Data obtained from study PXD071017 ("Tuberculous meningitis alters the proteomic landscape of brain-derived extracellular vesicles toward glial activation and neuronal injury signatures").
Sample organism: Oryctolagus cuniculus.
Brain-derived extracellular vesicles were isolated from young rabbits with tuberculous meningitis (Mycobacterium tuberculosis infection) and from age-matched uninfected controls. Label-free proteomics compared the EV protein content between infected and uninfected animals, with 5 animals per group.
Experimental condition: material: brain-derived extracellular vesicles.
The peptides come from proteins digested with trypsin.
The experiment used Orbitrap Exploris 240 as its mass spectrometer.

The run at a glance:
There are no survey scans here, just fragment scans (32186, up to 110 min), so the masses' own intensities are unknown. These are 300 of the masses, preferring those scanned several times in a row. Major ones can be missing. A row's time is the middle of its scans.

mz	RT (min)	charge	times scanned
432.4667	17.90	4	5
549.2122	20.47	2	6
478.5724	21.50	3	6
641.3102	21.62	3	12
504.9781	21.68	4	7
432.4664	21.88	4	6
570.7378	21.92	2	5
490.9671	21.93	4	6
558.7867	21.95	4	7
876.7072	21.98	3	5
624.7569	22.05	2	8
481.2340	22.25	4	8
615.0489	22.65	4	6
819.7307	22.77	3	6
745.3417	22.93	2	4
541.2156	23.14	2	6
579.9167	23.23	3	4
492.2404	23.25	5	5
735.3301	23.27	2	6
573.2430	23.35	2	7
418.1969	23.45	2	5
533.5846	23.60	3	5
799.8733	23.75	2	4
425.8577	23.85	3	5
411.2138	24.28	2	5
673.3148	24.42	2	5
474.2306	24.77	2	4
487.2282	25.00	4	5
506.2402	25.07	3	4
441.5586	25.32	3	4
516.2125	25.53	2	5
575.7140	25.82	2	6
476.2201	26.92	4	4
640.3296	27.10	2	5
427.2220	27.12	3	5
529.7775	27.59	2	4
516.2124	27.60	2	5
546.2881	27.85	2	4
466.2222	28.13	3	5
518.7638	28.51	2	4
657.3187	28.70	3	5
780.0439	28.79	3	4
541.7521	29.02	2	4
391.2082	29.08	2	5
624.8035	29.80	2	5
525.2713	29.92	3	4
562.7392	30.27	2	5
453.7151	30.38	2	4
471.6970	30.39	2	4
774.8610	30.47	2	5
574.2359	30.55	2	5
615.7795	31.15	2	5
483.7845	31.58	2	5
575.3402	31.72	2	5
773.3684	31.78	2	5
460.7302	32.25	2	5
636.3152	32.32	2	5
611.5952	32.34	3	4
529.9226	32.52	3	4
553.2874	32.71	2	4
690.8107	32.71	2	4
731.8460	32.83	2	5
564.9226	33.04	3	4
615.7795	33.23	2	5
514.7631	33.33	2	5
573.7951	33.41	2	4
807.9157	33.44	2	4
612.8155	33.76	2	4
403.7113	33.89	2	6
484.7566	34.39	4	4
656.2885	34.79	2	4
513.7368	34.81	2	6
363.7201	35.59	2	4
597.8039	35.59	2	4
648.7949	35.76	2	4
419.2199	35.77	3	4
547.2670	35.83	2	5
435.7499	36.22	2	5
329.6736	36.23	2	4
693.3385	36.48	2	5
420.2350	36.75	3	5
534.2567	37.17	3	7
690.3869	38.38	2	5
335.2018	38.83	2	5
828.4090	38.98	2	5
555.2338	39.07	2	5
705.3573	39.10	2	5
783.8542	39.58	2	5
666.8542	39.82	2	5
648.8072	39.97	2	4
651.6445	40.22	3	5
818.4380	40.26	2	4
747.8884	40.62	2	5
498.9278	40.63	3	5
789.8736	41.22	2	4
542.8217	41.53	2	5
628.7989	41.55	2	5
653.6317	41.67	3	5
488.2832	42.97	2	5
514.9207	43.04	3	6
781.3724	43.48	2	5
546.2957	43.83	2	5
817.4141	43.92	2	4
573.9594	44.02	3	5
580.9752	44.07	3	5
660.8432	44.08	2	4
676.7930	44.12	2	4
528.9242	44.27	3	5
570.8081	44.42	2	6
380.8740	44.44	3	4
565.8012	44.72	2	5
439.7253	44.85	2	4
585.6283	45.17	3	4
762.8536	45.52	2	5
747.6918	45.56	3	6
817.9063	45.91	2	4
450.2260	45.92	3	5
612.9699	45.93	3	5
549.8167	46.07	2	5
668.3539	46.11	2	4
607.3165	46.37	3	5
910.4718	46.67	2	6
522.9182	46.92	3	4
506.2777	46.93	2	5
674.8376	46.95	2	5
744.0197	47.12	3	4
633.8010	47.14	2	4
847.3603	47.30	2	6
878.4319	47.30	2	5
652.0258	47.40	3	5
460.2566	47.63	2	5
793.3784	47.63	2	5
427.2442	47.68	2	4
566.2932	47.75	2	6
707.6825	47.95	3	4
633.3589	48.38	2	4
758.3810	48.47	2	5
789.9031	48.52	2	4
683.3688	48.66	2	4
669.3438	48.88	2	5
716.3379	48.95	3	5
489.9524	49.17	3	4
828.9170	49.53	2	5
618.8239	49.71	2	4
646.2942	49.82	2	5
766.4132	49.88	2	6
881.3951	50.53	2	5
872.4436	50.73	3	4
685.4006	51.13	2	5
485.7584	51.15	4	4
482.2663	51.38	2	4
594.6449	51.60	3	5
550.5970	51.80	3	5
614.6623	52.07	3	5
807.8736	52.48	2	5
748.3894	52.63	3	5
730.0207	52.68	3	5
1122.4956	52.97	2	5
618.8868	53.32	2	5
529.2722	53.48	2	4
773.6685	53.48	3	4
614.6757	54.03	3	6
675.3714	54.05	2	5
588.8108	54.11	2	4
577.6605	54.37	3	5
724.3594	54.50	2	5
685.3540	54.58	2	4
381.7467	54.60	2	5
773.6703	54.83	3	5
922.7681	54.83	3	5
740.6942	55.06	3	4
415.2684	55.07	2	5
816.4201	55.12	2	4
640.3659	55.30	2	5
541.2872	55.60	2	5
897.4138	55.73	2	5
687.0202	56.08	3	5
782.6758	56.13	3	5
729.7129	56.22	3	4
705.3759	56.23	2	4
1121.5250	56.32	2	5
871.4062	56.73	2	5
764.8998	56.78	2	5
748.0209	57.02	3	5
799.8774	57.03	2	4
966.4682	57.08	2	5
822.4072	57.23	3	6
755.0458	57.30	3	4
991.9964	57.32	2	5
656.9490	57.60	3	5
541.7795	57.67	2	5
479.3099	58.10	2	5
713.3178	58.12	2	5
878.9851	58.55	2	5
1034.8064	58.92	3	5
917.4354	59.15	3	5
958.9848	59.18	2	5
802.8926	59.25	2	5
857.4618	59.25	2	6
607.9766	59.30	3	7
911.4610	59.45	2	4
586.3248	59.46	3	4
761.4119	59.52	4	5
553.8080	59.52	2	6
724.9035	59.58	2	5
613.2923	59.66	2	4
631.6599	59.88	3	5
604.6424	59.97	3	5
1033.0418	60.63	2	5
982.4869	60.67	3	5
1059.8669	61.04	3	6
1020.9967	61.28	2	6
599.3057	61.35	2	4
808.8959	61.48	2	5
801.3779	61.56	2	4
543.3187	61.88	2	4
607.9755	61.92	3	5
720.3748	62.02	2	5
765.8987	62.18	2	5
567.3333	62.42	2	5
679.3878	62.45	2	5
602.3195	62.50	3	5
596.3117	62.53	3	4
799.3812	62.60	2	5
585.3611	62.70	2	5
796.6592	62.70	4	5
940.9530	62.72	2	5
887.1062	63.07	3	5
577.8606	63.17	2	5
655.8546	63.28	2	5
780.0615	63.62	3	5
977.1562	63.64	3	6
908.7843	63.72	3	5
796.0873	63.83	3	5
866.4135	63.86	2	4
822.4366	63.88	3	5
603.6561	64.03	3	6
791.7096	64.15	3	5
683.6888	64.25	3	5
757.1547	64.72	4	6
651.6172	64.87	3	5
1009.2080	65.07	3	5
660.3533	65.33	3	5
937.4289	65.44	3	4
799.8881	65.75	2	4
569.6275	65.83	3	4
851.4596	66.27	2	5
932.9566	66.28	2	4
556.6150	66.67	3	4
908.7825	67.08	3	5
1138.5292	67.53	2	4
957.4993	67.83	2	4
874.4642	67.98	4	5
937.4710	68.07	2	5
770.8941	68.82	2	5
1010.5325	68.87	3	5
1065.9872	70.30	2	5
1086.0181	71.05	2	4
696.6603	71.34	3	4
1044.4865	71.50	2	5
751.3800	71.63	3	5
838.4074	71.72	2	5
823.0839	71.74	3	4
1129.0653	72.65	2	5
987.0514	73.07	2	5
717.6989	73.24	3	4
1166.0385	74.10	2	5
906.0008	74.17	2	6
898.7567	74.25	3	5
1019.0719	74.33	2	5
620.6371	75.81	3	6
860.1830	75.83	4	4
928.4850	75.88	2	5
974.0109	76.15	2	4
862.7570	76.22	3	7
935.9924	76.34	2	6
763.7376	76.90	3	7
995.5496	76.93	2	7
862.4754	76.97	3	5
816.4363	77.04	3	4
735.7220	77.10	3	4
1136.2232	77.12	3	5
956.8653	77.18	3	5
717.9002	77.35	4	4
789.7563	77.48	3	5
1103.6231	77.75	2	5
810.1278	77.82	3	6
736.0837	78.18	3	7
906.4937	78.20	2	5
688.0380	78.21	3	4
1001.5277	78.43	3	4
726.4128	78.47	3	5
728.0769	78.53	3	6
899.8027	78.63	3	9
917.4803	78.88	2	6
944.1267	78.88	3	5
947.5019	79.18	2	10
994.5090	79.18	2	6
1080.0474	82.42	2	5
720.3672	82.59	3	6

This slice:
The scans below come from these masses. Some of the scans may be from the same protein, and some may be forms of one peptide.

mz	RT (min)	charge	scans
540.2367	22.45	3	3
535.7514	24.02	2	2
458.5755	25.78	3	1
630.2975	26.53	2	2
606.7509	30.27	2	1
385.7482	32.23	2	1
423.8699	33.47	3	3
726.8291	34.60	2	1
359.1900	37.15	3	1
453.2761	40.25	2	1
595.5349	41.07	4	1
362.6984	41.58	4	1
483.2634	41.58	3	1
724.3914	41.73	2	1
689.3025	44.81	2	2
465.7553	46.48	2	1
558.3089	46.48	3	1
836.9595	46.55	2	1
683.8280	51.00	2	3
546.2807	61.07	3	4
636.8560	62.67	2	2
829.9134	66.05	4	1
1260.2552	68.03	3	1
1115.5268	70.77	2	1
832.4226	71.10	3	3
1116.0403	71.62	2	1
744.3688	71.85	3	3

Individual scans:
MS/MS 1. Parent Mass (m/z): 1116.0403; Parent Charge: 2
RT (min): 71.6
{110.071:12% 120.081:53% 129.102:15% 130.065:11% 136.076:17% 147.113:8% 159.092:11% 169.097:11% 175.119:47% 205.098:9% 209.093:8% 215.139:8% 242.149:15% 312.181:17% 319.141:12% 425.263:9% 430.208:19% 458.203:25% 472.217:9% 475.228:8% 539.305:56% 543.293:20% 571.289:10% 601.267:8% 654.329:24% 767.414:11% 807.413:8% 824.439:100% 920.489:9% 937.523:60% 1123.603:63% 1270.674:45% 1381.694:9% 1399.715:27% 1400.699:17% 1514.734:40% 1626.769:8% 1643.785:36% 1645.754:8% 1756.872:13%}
Fragment matches: 175.12 y1 +R, 312.18 y2 +H, 425.26 y3 +L, 539.31 y4 +N, 654.33 y5 +D, 767.41 y6 +L, 824.44 y7 +G, 937.52 y8 +L, 1123.60 y9 +W, 1270.67 y10 +F, 1399.72 y11 +E, 1514.73 y12 +D, 1643.79 y13 +E, 1756.87 y14 +L, 475.23 b5, 807.41 y7-17, 920.49 y8-17, 1381.69 y11-18, 1626.77 y13-17, 458.20 b5-17, 571.29 b6-17, 129.10 a2, 205.10 GF internal, 319.14 FGN internal, 110.07 Imm-H, 120.08 Imm-F, 159.09 Imm-W
First choice: VGFGNLEDEFWLGLDNLHR
ID confidence: 90%
Runners-up: n/a

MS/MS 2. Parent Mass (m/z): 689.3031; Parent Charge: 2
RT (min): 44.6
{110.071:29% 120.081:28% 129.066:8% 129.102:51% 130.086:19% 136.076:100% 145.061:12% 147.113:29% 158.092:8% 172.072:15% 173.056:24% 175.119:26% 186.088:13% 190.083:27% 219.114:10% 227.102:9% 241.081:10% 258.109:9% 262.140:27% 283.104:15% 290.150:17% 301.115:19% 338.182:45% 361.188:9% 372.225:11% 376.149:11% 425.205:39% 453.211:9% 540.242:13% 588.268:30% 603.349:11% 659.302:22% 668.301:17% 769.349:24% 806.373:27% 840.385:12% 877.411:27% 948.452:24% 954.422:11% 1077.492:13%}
Fragment matches: 147.11 y1 +K, 262.14 y2 +D, 425.21 y3 +Y, 588.27 y4 +Y, 659.30 y5 +A, 806.37 y6 +F, 877.41 y7 +A, 948.45 y8 +A, 1077.49 y9 +E, 173.06 b2 +DG, 301.12 b3 +Q, 129.10 y1-18, 130.09 y1-17, 283.10 b3-18, 145.06 a2, 158.09 GQ-28 internal, 186.09 GQ internal, 219.11 AF internal, 258.11 QE internal, 290.15 AAF internal, 361.19 AAFA internal, 120.08 Imm-F, 136.08 Imm-Y
First choice: DGQEAAFAYYDK
ID confidence: 99%
Runners-up: n/a
Probable co-eluting peptide: KFVEVMSEYNATQSDYR (3+), giving 175.12 y1, 338.18 y2, 453.21 y3, 540.24 y4, 603.35 b5, 668.30 y5, 769.35 y6, 840.39 y7

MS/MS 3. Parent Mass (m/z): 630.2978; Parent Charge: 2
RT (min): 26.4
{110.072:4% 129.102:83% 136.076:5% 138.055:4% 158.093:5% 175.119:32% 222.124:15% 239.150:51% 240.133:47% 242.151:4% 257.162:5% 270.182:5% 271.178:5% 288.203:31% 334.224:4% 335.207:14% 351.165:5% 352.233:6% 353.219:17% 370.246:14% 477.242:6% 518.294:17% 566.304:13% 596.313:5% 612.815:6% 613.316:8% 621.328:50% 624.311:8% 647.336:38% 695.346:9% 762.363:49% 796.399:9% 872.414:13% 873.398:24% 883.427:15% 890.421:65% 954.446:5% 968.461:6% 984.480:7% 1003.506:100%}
Fragment matches: 175.12 y1 +R, 477.24 y5, 624.31 y6 +F, 695.35 y7 +A, 796.40 y8 +T, 883.43 y9 +S, 984.48 y10 +T, 158.09 y1-17
First choice: SSTTSTAFSTGGR
ID confidence: 90%
Runners-up: n/a

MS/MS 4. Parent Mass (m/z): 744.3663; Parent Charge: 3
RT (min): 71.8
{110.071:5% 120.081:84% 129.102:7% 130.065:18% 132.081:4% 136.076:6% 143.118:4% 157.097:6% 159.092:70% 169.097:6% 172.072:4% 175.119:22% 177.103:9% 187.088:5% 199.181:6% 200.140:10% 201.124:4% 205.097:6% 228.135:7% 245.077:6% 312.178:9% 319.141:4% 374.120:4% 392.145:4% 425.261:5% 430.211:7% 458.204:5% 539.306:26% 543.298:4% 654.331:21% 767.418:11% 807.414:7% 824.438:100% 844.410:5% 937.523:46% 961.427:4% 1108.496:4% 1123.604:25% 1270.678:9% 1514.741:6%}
Same neutral mass as scan 1, in a different charge state and at about the same time. Recurring here: that scan's y4, y5, y6, y7, y8, y9, y10 and y12.
Fragment matches: 175.12 y1 +R, 312.18 y2 +H, 425.26 y3 +L, 539.31 y4 +N, 654.33 y5 +D, 767.42 y6 +L, 824.44 y7 +G, 937.52 y8 +L, 1123.60 y9 +W, 1270.68 y10 +F, 1514.74 y12 +DE, 157.10 b2 +VG, 961.43 b9, 1108.50 b10 +F, 807.41 y7-17, 458.20 b5-17, 129.10 a2, 172.07 GN internal, 177.10 GF-28 internal, 200.14 NL-28 internal, 205.10 GF internal, 228.14 NL internal, 245.08 ED internal, 319.14 FGN internal, 374.12 EDE internal, 392.15 DEF internal, 110.07 Imm-H, 120.08 Imm-F, 159.09 Imm-W
First choice: VGFGNLEDEFWLGLDNLHR
ID confidence: 99%
Runners-up: n/a

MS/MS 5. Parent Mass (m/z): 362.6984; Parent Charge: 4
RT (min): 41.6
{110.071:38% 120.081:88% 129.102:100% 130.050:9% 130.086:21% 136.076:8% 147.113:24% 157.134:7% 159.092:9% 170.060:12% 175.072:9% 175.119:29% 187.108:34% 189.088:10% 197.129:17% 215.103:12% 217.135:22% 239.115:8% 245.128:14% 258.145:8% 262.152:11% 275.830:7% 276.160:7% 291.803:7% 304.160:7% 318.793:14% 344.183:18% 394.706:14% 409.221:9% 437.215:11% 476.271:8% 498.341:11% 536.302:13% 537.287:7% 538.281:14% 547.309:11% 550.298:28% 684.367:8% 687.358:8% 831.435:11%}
Fragment matches: 147.11 y1 +K, 476.27 y4 +LSE, 547.31 y5 +A, 684.37 y6 +H, 831.44 y7 +F, 538.28 y9^2 +PF, 129.10 y1-18, 130.09 y1-17, 258.15 y2-18, 217.14 a2, 409.22 HALS internal, 110.07 Imm-H, 120.08 Imm-F
First choice: MIKPFFHALSEK
ID confidence: 99%
Runners-up: n/a

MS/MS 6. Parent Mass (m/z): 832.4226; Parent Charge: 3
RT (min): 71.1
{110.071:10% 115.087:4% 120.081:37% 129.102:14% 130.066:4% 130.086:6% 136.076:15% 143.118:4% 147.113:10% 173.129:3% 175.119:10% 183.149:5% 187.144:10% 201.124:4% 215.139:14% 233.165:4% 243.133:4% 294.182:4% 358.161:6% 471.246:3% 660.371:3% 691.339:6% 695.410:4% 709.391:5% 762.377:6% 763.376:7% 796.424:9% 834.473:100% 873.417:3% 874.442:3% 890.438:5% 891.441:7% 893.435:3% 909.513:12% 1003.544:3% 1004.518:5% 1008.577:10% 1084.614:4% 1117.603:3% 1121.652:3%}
Fragment matches: 175.12 y1 +R, 691.34 y6, 762.38 y7 +A, 890.44 y8 +Q, 243.13 b2 +LE, 358.16 b3 +D, 471.25 b4 +L, 873.42 y8-17, 215.14 a2, 136.08 Imm-Y
First choice: LEDLLESTDYTVLLQAAQETSR
ID confidence: 90%
Runners-up: n/a

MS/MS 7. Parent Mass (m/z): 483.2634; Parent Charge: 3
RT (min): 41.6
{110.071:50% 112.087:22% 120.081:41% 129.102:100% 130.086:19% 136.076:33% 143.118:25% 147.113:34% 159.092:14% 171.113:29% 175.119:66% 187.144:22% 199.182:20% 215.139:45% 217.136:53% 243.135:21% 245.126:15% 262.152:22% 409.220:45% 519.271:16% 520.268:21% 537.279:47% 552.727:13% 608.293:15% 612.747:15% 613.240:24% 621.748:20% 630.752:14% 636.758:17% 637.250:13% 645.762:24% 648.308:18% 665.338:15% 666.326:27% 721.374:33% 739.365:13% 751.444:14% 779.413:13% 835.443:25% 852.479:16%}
Fragment matches: 147.11 y1 +K, 129.10 y1-18, 130.09 y1-17, 217.14 a2, 110.07 Imm-H, 120.08 Imm-F
First choice: MIKPFFHALSEK
ID confidence: 60%
Runners-up: n/a

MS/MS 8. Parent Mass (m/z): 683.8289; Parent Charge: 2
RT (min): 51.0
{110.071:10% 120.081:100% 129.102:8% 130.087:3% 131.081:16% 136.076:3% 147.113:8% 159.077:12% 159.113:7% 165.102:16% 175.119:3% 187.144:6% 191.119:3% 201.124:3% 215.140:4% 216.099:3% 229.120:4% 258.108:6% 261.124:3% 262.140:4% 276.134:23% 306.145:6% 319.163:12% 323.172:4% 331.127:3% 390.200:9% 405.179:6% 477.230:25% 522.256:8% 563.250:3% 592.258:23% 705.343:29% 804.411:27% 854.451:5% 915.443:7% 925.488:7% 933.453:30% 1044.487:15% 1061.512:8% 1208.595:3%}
Fragment matches: 147.11 y1 +K, 262.14 y2 +D, 319.16 y3 +G, 390.20 y4 +A, 477.23 y5 +S, 592.26 y6 +D, 705.34 y7 +L, 804.41 y8 +V, 933.45 y9 +E, 1061.51 y10 +Q, 159.08 b2 +SA, 306.15 b3 +F, 563.25 b5 +QE, 129.10 y1-18, 130.09 y1-17, 915.44 y9-18, 1044.49 y10-17, 522.26 y10-18^2, 131.08 a2, 201.12 EV-28 internal, 216.10 SAG internal, 229.12 EV internal, 258.11 QE internal, 276.13 FQ internal, 331.13 DSAG internal, 405.18 FQE internal, 120.08 Imm-F
First choice: SAFQEVLDSAGDK
ID confidence: 99%
Runners-up: n/a

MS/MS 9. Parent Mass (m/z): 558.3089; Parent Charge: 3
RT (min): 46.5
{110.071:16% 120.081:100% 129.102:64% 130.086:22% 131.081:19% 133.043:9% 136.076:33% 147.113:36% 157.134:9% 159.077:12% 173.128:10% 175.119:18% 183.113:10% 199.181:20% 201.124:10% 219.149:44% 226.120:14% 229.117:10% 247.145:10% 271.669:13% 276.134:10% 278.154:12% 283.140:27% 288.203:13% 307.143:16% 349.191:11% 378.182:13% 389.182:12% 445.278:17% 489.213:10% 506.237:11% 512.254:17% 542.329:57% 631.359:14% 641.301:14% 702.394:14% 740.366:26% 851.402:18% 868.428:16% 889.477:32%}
Fragment matches: 147.11 y1 +K, 445.28 y4 +GQL, 542.33 y5 +P, 271.67 y5^2, 129.10 y1-18, 130.09 y1-17, 283.14 PGQ internal, 389.18 PQY internal, 136.08 Imm-Y
First choice: MKPQYLEQLPGQLK
ID confidence: 60%
Runners-up: n/a
Probable co-eluting peptide: VFQVEYAMK (2+), giving 247.15 b2, 278.15 y2, 349.19 y3, 512.25 y4, 641.30 y5, 740.37 y6, 868.43 y7

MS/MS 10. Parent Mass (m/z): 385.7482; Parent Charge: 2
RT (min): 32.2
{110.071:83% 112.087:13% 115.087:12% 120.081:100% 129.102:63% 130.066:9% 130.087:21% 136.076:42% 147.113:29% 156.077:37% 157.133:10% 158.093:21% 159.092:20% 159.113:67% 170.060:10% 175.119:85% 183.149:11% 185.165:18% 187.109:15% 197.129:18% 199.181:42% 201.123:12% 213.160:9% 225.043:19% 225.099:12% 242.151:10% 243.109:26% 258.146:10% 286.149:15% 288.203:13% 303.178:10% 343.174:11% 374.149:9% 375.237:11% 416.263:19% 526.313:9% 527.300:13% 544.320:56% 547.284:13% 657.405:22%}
Fragment matches: 175.12 y1 +R, 416.26 y4 +GLA, 544.32 y5 +Q, 657.41 y6 +L, 158.09 y1-17, 527.30 y5-17, 199.18 a2, 242.15 GLA internal, 112.09 Imm-R-17
First choice: LLQGLAR
ID confidence: 65%
Runners-up: LLQVAAR, probability 20%; LLQALGR, probability 5%

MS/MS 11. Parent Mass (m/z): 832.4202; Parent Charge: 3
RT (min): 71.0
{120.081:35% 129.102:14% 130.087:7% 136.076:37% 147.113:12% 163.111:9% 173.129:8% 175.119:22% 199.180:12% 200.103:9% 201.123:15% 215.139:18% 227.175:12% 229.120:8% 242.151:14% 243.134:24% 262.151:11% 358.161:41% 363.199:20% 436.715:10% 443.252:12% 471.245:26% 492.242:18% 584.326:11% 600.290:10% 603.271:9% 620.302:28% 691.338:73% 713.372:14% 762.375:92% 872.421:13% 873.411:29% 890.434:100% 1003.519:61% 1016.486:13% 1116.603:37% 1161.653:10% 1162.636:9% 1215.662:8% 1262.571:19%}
Same precursor as scan 6 and at about the same time. Shared peaks include scan 6's b2, b3, b4, y1, y6, y7 and y8.
Fragment matches: 175.12 y1 +R, 262.15 y2 +S, 363.20 y3 +T, 492.24 y4 +E, 620.30 y5 +Q, 691.34 y6 +A, 762.38 y7 +A, 890.43 y8 +Q, 1003.52 y9 +L, 1116.60 y10 +L, 1215.66 y11 +V, 243.13 b2 +LE, 358.16 b3 +D, 471.25 b4 +L, 584.33 b5 +L, 713.37 b6 +E, 1016.49 b9 +STD, 603.27 y5-17, 872.42 y8-18, 873.41 y8-17, 436.72 y8-18^2, 1262.57 b11-18, 215.14 a2, 443.25 a4, 173.13 TV-28 internal, 199.18 LL-28 internal, 200.10 QA internal, 201.12 TV internal, 227.18 LL internal, 229.12 DL internal, 242.15 LQ internal, 136.08 Imm-Y
First choice: LEDLLESTDYTVLLQAAQETSR
ID confidence: 99%
Runners-up: n/a

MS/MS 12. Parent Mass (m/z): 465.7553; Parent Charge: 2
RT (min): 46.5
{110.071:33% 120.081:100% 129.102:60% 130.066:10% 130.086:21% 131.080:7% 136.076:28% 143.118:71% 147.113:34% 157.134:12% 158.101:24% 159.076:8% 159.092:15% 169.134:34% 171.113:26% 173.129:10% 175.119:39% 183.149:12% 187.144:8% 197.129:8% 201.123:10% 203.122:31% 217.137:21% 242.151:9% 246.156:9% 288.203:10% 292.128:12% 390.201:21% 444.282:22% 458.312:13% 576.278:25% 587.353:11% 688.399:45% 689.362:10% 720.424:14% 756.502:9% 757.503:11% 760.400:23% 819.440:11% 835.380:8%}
Fragment matches: 147.11 y1 +K, 390.20 y4 +GGE, 576.28 y5 +W, 689.36 y6 +L, 760.40 y7 +A, 171.11 b2 +GI, 242.15 b3 +A, 129.10 y1-18, 130.09 y1-17, 143.12 a2, 159.09 Imm-W
First choice: GIALWGGEK
ID confidence: 90%
Runners-up: n/a

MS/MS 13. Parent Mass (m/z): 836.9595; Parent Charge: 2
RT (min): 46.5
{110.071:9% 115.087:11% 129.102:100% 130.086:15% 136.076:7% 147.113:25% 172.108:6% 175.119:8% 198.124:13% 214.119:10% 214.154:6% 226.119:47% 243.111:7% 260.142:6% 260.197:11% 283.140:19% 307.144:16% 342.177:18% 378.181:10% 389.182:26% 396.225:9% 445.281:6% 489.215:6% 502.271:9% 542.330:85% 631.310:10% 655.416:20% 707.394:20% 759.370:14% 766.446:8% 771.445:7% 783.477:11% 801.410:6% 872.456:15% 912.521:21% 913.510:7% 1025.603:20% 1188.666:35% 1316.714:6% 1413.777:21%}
Fragment matches: 147.11 y1 +K, 260.20 y2 +L, 445.28 y4 +GQ, 542.33 y5 +P, 655.42 y6 +L, 783.48 y7 +Q, 912.52 y8 +E, 1025.60 y9 +L, 1188.67 y10 +Y, 1316.71 y11 +Q, 1413.78 y12 +P, 707.39 y12^2, 771.45 y13^2 +K, 260.14 b2 +MK, 129.10 y1-18, 130.09 y1-17, 766.45 y7-17, 198.12 PQ-28 internal, 226.12 PQ internal, 283.14 PGQ internal, 389.18 PQY internal, 396.23 QLPG internal, 502.27 PQYL internal, 631.31 PQYLE internal, 759.37 PQYLEQ internal, 136.08 Imm-Y
First choice: MKPQYLEQLPGQLK
ID confidence: 99%
Runners-up: n/a

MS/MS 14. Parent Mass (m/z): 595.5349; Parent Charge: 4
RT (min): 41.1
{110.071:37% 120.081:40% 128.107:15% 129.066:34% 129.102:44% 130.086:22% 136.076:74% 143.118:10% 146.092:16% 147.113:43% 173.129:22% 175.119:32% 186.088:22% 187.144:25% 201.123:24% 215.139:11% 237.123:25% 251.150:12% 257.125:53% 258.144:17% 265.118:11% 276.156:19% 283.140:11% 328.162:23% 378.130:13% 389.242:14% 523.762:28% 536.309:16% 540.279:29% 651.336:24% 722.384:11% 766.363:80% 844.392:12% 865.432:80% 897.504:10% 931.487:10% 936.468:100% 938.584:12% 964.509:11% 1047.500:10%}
Fragment matches: 147.11 y1 +K, 844.39 y14^2, 201.12 b2 +VT, 129.10 y1-18, 130.09 y1-17, 173.13 a2, 110.07 Imm-H, 120.08 Imm-F, 136.08 Imm-Y
First choice: VTYTINPSSHC[Carbamidomethyl]NPNHLSYFK
ID confidence: 60%
Runners-up: n/a

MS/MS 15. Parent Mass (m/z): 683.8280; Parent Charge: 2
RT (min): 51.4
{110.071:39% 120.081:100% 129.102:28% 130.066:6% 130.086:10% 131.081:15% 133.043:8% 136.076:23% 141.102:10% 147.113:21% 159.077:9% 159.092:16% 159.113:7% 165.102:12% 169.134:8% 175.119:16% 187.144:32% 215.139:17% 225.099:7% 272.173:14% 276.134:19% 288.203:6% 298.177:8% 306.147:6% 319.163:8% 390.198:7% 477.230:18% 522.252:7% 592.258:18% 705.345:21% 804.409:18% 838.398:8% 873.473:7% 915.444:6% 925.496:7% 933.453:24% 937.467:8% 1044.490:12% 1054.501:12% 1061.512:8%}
The same precursor as scan 8 and at about the same time. Shared peaks include that scan's y3, y4, y5, y6, y7, y8, y9 and y10.
Fragment matches: 147.11 y1 +K, 319.16 y3 +GD, 390.20 y4 +A, 477.23 y5 +S, 592.26 y6 +D, 705.35 y7 +L, 804.41 y8 +V, 933.45 y9 +E, 1061.51 y10 +Q, 159.08 b2 +SA, 306.15 b3 +F, 129.10 y1-18, 130.09 y1-17, 915.44 y9-18, 1044.49 y10-17, 522.25 y10-18^2, 131.08 a2, 276.13 FQ internal, 120.08 Imm-F
First choice: SAFQEVLDSAGDK
ID confidence: 99%
Runners-up: n/a

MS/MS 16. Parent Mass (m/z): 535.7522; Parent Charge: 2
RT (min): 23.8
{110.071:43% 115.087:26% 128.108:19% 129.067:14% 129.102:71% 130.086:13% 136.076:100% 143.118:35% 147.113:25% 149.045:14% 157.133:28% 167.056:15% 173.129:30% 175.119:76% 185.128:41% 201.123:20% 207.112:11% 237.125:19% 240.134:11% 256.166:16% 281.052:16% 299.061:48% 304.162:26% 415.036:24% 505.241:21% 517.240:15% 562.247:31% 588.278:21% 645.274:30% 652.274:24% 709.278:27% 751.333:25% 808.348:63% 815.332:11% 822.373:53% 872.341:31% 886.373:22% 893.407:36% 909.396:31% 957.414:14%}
Fragment matches: 175.12 y1 +R, 505.24 y4 +QSD, 652.27 y5 +M[Oxidation], 815.33 y6 +Y, 886.37 y7 +A, 957.41 y8 +A, 185.13 b2 +IA, 256.17 b3 +A, 588.28 y5-64, 822.37 y7-64, 893.41 y8-64, 157.13 a2, 136.08 Imm-Y
First choice: IAAYM[Oxidation]QSDR
ID confidence: 99%
Runners-up: n/a

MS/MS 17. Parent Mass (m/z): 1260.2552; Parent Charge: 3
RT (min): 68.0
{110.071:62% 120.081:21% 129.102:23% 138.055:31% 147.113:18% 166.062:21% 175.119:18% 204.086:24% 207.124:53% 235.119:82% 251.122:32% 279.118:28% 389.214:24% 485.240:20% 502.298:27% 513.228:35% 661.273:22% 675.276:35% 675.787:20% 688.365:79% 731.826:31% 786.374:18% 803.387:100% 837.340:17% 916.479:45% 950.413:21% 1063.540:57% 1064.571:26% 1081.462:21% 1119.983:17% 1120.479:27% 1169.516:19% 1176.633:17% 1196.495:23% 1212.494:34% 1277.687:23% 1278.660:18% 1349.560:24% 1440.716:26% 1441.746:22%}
Fragment matches: 147.11 y1 +K, 389.21 y3 +NQ, 502.30 y4 +L, 688.37 y6 +GE, 803.39 y7 +N[Deamidated], 916.48 y8 +L, 1063.54 y9 +F, 1176.63 y10 +I, 1277.69 y11 +T, 1440.72 y12 +Y, 279.12 b2 +MF, 513.23 b4 +PH, 1212.49 b10, 1349.56 b11 +H, 675.28 b11^2, 731.83 b12^2 +L, 129.10 y1-18, 786.37 y7-17, 251.12 a2, 207.12 PH-28 internal, 235.12 PH internal, 485.24 ELNQ internal, 110.07 Imm-H, 120.08 Imm-F
First choice: MFPHPQDC[Carbamidomethyl]AQHLMNGDTLSGVYTIFLN[Deamidated]GELNQK with an M+2 precursor
ID confidence: 90%
Runners-up: n/a

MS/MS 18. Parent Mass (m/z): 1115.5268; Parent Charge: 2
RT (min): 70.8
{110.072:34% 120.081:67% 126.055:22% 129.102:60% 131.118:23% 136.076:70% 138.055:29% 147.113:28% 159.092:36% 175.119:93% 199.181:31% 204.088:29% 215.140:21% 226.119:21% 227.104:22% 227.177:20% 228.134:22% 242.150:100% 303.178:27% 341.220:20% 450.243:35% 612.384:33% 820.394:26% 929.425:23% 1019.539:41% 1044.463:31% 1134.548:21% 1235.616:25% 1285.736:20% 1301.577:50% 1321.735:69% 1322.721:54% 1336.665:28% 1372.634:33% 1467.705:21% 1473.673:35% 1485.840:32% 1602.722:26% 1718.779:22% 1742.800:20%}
Fragment matches: 175.12 y1 +R, 303.18 y2 +Q, 450.24 y3 +F, 1019.54 y9, 1235.62 y11 +TD, 1336.67 y12 +T, 1467.71 y13 +M, 242.15 b2 +LQ, 341.22 b3 +V, 120.08 Imm-F, 159.09 Imm-W
First choice: LQVFC[Carbamidomethyl]DMTTDGGGWIVFQR
ID confidence: 99%
Runners-up: n/a

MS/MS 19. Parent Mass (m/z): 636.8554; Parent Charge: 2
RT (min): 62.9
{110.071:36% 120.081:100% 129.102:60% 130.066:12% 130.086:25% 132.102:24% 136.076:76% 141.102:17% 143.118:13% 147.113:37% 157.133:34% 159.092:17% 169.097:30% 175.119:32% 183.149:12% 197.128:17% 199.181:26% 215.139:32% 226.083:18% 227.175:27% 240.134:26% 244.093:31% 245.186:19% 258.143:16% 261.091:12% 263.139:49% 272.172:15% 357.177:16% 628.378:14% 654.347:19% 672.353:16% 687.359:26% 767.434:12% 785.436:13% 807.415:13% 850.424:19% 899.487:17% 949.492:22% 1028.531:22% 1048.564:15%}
Fragment matches: 132.10 y1 +L, 245.19 y2 +L, 258.14 b2 +EK, 672.35 b6, 785.44 b7 +I, 899.49 b8 +N, 1028.53 b9 +E, 227.18 y2-18, 240.13 b2-18, 654.35 b6-18, 767.43 b7-18
First choice: EKLEATINELL
ID confidence: 98%
Runners-up: n/a

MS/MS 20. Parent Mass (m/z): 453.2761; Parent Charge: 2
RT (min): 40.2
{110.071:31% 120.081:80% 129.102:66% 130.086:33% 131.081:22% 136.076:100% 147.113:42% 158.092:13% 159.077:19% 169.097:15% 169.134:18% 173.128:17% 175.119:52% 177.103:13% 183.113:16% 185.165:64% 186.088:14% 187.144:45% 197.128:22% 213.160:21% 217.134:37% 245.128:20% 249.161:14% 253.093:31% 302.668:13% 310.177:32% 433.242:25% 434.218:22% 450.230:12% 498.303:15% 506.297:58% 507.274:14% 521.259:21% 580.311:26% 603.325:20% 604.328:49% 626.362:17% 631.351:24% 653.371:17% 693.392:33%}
Fragment matches: 147.11 y1 +K, 433.24 y4 +TQG, 580.31 y5 +F, 693.39 y6 +I, 213.16 b2 +IV, 129.10 y1-18, 130.09 y1-17, 185.17 a2, 120.08 Imm-F
First choice: IVIFTQGK
ID confidence: 90%
Runners-up: IVLFQSAK, probability 5%

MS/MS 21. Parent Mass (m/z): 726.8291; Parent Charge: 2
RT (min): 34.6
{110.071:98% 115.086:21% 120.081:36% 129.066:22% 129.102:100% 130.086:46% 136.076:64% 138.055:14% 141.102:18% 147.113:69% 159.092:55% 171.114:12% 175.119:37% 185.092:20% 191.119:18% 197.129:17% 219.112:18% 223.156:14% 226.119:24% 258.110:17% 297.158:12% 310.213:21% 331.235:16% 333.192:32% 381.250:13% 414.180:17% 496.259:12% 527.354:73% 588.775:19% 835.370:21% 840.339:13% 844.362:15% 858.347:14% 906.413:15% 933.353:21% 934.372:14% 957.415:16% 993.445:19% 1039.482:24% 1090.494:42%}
Fragment matches: 175.12 y1 +R, 835.37 y8, 906.41 y9 +A, 993.45 y10 +S, 1090.49 y11 +P, 219.11 b2 +AF, 191.12 a2, 120.08 Imm-F
First choice: AFGSPSAGGC[Carbamidomethyl]ISEGR
ID confidence: 90%
Runners-up: n/a

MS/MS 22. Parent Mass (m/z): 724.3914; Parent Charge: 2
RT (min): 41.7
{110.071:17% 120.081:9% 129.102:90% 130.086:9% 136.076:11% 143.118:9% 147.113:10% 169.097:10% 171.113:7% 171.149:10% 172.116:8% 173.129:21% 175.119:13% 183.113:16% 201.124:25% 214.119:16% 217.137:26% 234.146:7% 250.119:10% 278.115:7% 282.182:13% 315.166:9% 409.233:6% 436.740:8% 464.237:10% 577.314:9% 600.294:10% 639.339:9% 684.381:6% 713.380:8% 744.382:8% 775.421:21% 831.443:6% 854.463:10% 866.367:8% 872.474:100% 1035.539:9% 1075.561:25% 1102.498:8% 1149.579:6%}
The same neutral mass as scan 5, at another charge and at about the same time. Shared peaks include that scan's y1, y6 and y7.
Fragment matches: 147.11 y1 +K, 684.38 y6, 831.44 y7 +F, 1075.56 y9 +PF, 129.10 y1-18, 130.09 y1-17, 217.14 a2, 110.07 Imm-H, 120.08 Imm-F
First choice: MIKPFFHALSEK
ID confidence: 90%
Runners-up: n/a

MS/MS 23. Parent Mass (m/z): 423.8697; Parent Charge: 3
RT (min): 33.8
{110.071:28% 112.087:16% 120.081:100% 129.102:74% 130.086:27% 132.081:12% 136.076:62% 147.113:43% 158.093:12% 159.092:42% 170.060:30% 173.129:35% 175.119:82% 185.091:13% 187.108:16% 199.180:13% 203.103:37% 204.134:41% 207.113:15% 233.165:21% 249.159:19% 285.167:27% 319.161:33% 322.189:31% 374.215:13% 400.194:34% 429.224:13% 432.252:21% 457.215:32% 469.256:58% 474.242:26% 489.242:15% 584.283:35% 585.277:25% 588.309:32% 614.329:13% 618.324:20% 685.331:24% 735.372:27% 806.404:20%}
Fragment matches: 175.12 y1 +R, 322.19 y2 +F, 469.26 y3 +F, 584.28 y4 +D, 685.33 y5 +T, 285.17 b2 +RQ, 400.19 b3 +N[Deamidated], 457.22 b4 +G, 585.28 b5 +Q, 158.09 y1-17, 429.22 a4, 112.09 Imm-R-17, 120.08 Imm-F
First choice: RQN[Deamidated]GQTDFFR
ID confidence: 99%
Runners-up: n/a

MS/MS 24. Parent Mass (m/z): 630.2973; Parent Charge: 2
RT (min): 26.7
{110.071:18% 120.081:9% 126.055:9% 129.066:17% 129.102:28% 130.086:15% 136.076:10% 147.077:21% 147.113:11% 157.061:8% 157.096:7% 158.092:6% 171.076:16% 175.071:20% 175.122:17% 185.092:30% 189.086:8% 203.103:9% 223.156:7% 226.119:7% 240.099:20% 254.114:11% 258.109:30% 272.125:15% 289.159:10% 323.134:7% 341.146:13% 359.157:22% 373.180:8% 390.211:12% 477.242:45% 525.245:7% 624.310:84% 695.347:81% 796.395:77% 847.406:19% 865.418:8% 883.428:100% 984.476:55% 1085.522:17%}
Same precursor as scan 3 and at about the same time. Shared peaks include that scan's y5, y6, y7, y8, y9 and y10.
Fragment matches: 289.16 y3 +GGR, 390.21 y4 +T, 477.24 y5 +S, 624.31 y6 +F, 695.35 y7 +A, 796.40 y8 +T, 883.43 y9 +S, 984.48 y10 +T, 1085.52 y11 +T, 175.07 b2 +SS, 158.09 y1-17, 373.18 y4-17, 865.42 y9-18, 157.06 b2-18, 258.11 b3-18, 359.16 b4-18, 147.08 a2, 171.08 ST-18 internal, 185.09 TT-18 internal, 189.09 ST internal, 203.10 TT internal, 120.08 Imm-F
First choice: SSTTSTAFSTGGR
ID confidence: 99%
Runners-up: n/a

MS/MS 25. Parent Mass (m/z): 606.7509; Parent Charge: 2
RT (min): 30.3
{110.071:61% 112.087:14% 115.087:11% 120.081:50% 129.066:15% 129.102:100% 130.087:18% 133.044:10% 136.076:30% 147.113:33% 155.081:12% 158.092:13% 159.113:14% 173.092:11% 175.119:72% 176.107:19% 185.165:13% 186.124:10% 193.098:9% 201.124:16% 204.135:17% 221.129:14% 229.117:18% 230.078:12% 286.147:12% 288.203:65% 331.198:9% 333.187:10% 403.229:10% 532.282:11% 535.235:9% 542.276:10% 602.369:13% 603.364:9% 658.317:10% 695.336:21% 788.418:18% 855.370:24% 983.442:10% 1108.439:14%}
Fragment matches: 175.12 y1 +R, 288.20 y2 +I, 403.23 y3 +D, 695.34 y5 +YE, 855.37 y6 +C[Carbamidomethyl], 230.08 b2 +ND, 158.09 y1-17, 112.09 Imm-R-17, 133.04 Imm-C(cam), 136.08 Imm-Y
First choice: NDQC[Carbamidomethyl]YEDIR
ID confidence: 99%
Runners-up: n/a

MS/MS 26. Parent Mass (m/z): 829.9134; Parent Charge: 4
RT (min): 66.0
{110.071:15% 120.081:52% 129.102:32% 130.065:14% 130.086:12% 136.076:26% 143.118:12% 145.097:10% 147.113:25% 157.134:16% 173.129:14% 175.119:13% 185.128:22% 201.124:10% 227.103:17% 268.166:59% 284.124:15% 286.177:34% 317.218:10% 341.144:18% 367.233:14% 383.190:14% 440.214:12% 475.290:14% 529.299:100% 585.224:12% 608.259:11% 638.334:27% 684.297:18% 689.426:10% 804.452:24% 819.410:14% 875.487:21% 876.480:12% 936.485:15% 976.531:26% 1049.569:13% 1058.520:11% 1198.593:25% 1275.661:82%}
Fragment matches: 147.11 y1 +K, 475.29 y4 +TNL, 689.43 y6 +TL, 804.45 y7 +D, 875.49 y8 +A, 976.53 y9 +T, 129.10 b2^2 +KK, 1198.59 b11, 819.41 b15^2, 130.09 y1-17, 286.18 y5-17^2, 529.30 y10-18^2, 173.13 SI-28 internal, 201.12 SI internal, 227.10 EP internal, 341.14 PEN internal, 440.21 PENV internal, 120.08 Imm-F
First choice: KKEPVGDDESIPENVLNFDDVTADTLTNLK
ID confidence: 90%
Runners-up: n/a

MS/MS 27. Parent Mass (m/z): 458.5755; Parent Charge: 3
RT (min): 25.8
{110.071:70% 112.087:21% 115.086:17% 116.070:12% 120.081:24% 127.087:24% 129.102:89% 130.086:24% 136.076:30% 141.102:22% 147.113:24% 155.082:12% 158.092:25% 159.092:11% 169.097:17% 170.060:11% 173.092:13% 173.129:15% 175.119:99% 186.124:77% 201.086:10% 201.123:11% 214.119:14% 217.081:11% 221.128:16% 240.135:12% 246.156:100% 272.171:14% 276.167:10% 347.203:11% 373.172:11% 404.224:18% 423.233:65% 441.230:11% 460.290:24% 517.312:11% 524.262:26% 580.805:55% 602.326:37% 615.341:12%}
Fragment matches: 175.12 y1 +R, 246.16 y2 +A, 404.22 y4 +SA, 602.33 y6 +PT, 423.23 y8^2 +SR, 524.26 y10^2 +SD, 580.81 y11^2 +L, 214.12 b2 +NV, 158.09 y1-17, 186.12 a2, 173.13 LS-28 internal, 201.12 LS internal, 112.09 Imm-R-17
First choice: NVLSDSRPTSAAR
ID confidence: 99%
Runners-up: n/a

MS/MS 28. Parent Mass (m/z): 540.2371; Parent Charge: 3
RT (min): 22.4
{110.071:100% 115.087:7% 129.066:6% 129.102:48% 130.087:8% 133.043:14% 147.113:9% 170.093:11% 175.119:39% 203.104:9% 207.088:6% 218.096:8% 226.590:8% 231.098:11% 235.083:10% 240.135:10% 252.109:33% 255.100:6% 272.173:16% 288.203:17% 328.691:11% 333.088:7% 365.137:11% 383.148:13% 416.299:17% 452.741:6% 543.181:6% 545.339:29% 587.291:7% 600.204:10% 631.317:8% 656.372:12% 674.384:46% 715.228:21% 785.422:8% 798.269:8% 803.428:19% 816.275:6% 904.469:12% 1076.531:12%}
Fragment matches: 175.12 y1 +R, 288.20 y2 +I, 416.30 y3 +K, 545.34 y4 +E, 674.38 y5 +E, 803.43 y6 +E, 904.47 y7 +T, 452.74 y7^2, 1076.53 y9 +GD, 252.11 b2 +HN, 383.15 b3 +M, 543.18 b4 +C[Carbamidomethyl], 600.20 b5 +G, 715.23 b6 +D, 816.28 b7 +T, 656.37 y5-18, 328.69 y5-18^2, 785.42 y6-18, 235.08 b2-17, 365.14 b3-18, 798.27 b7-18, 203.10 TE-28 internal, 231.10 TE internal, 333.09 C[Carbamidomethyl]GD internal, 110.07 Imm-H, 133.04 Imm-C(cam)
First choice: HNMC[Carbamidomethyl]GDTEEEKIR
ID confidence: 99%
Runners-up: n/a

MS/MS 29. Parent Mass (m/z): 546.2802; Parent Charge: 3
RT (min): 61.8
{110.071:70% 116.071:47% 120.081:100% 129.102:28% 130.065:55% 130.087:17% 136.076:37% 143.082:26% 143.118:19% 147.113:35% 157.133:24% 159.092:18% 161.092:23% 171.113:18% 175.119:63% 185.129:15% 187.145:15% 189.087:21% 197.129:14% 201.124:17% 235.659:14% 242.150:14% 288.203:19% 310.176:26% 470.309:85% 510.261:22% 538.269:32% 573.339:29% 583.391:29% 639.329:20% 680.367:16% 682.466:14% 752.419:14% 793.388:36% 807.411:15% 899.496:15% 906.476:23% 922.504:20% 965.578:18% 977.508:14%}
Fragment matches: -
First choice: not identified

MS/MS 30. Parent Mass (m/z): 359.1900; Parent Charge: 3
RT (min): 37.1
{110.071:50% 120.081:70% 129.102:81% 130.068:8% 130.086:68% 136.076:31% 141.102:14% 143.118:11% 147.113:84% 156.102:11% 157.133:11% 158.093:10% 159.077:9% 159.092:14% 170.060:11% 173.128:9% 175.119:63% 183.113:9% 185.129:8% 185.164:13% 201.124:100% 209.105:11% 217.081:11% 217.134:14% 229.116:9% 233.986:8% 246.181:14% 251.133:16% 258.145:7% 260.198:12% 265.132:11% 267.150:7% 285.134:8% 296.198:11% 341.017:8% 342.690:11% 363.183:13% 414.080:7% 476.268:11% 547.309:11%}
Against scan 5, the neutral mass is about 372.22 Da lighter. Recurring here: scan 5's y1, y4 and y5.
Fragment matches: 147.11 y1 +K, 363.18 y3 +SE, 476.27 y4 +L, 547.31 y5 +A, 342.69 y6^2 +H, 265.13 b4^2, 129.10 y1-18, 130.09 y1-17, 258.15 y2-18, 130.07 y2-17^2, 217.13 a2, 157.13 AL-28 internal, 173.13 LS-28 internal, 183.11 LS-18 internal, 185.13 AL internal, 201.12 LS internal, 209.11 HA internal, 217.08 SE internal, 285.13 FH internal, 110.07 Imm-H, 120.08 Imm-F
First choice: PFFHALSEK
ID confidence: 99%
Runners-up: n/a

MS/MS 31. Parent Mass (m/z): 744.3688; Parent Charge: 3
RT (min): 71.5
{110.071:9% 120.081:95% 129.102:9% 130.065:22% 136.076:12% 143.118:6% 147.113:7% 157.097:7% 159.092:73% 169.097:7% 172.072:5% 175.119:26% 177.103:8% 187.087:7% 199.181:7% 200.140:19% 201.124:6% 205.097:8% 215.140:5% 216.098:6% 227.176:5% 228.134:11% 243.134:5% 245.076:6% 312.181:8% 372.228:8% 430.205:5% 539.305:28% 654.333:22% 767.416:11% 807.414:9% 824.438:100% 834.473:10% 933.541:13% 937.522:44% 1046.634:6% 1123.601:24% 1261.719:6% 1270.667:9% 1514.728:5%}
The same precursor as scan 4 and at about the same time. Shared peaks include that scan's y4, y5, y6, y7, y8, y9, y10 and y12.
Fragment matches: 175.12 y1 +R, 312.18 y2 +H, 539.31 y4 +NL, 654.33 y5 +D, 767.42 y6 +L, 824.44 y7 +G, 937.52 y8 +L, 1123.60 y9 +W, 1270.67 y10 +F, 1514.73 y12 +DE, 157.10 b2 +VG, 807.41 y7-17, 129.10 a2, 172.07 GN internal, 177.10 GF-28 internal, 200.14 NL-28 internal, 205.10 GF internal, 215.14 LE-28 internal, 228.13 NL internal, 243.13 LE internal, 245.08 ED internal, 110.07 Imm-H, 120.08 Imm-F, 159.09 Imm-W
First choice: VGFGNLEDEFWLGLDNLHR
ID confidence: 99%
Runners-up: n/a

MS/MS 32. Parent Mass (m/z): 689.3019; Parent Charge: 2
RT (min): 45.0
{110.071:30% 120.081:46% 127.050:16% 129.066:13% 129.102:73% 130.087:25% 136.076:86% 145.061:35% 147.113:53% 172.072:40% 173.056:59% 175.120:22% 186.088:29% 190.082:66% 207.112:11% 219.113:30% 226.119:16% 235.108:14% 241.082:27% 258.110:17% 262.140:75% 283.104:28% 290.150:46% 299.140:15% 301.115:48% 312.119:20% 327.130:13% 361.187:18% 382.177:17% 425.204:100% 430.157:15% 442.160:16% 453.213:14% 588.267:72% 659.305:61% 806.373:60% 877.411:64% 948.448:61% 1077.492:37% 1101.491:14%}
Same precursor as scan 2 and at about the same time. Recurring here: that scan's y2, y3, y4, y5, y6, y7, y8 and y9.
Fragment matches: 147.11 y1 +K, 262.14 y2 +D, 425.20 y3 +Y, 588.27 y4 +Y, 659.31 y5 +A, 806.37 y6 +F, 877.41 y7 +A, 948.45 y8 +A, 1077.49 y9 +E, 173.06 b2 +DG, 301.12 b3 +Q, 430.16 b4 +E, 129.10 y1-18, 130.09 y1-17, 283.10 b3-18, 145.06 a2, 186.09 GQ internal, 207.11 AY-28 internal, 219.11 AF internal, 235.11 AY internal, 258.11 QE internal, 290.15 AAF internal, 361.19 AAFA internal, 382.18 FAY internal, 442.16 YYD internal, 453.21 AFAY internal, 120.08 Imm-F, 136.08 Imm-Y
First choice: DGQEAAFAYYDK
ID confidence: 99%
Runners-up: n/a

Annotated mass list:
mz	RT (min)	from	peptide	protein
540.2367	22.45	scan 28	HNMC[Carbamidomethyl]GDTEEEKIR	GSTM3
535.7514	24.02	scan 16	IAAYM[Oxidation]QSDR	GSTM3
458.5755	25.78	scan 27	NVLSDSRPTSAAR	CORO1B
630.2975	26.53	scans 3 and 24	SSTTSTAFSTGGR	TNR
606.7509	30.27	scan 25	NDQC[Carbamidomethyl]YEDIR	CORO1B
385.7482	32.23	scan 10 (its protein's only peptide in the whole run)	LLQGLAR (uncertain)	ITPKC, if the peptide is right (rests on one peptide)
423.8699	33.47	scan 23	RQN[Deamidated]GQTDFFR	TNR
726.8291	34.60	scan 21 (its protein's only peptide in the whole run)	AFGSPSAGGC[Carbamidomethyl]ISEGR	FN3K (rests on one peptide)
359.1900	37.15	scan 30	PFFHALSEK	TXN
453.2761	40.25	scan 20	IVIFTQGK	ADK
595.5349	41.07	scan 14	VTYTINPSSHC[Carbamidomethyl]NPNHLSYFK (uncertain)	HUWE1, if the peptide is right
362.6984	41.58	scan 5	MIKPFFHALSEK	TXN
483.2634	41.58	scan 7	MIKPFFHALSEK (uncertain)	TXN, if the peptide is right
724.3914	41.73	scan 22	MIKPFFHALSEK	TXN
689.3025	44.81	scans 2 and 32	DGQEAAFAYYDK	TNR
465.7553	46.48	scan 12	GIALWGGEK	EIF3B
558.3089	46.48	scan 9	MKPQYLEQLPGQLK (uncertain)	GSTM3, if the peptide is right
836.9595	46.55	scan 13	MKPQYLEQLPGQLK	GSTM3
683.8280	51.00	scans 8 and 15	SAFQEVLDSAGDK	TXN
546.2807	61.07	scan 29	unknown	-
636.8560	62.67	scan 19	EKLEATINELL	TXN
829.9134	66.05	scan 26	KKEPVGDDESIPENVLNFDDVTADTLTNLK	SARS1
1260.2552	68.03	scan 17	MFPHPQDC[Carbamidomethyl]AQHLMNGDTLSGVYTIFLN[Deamidated]GELNQK with an M+2 precursor	TNR
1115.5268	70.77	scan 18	LQVFC[Carbamidomethyl]DMTTDGGGWIVFQR	TNR
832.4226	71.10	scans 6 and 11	LEDLLESTDYTVLLQAAQETSR	TNR
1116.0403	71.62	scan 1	VGFGNLEDEFWLGLDNLHR	TNR
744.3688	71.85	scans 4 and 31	VGFGNLEDEFWLGLDNLHR	TNR

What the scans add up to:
- Scans 1, 2, 3, 4, 6, 11, 17, 18, 23, 24, 31 and 32: 7 peptides of Tenascin-R (TNR, G1TEG5). These scans cover residues 1097-1193, 1200-1218 and 1233-1244 of its 1359 residues.
- Scans 5, 8, 15, 19, 22 and 30: 4 peptides of Thioredoxin (TXN, P08628). These scans cover residues 9-21, 37-48 and 95-105 of its 105 residues. Scan 7 may belong here too.
- Scans 13, 16 and 28: 3 peptides of Glutathione S-transferase (GSTM3, G1SXQ0). These scans cover residues 142-154, 181-194 and 252-260 of its 279 residues. Scan 9 may belong here too.
- Scans 25 and 27: 2 peptides of Coronin-1B (CORO1B, Q9XS70). These scans cover residues 22-30 and 410-422 of its 486 residues.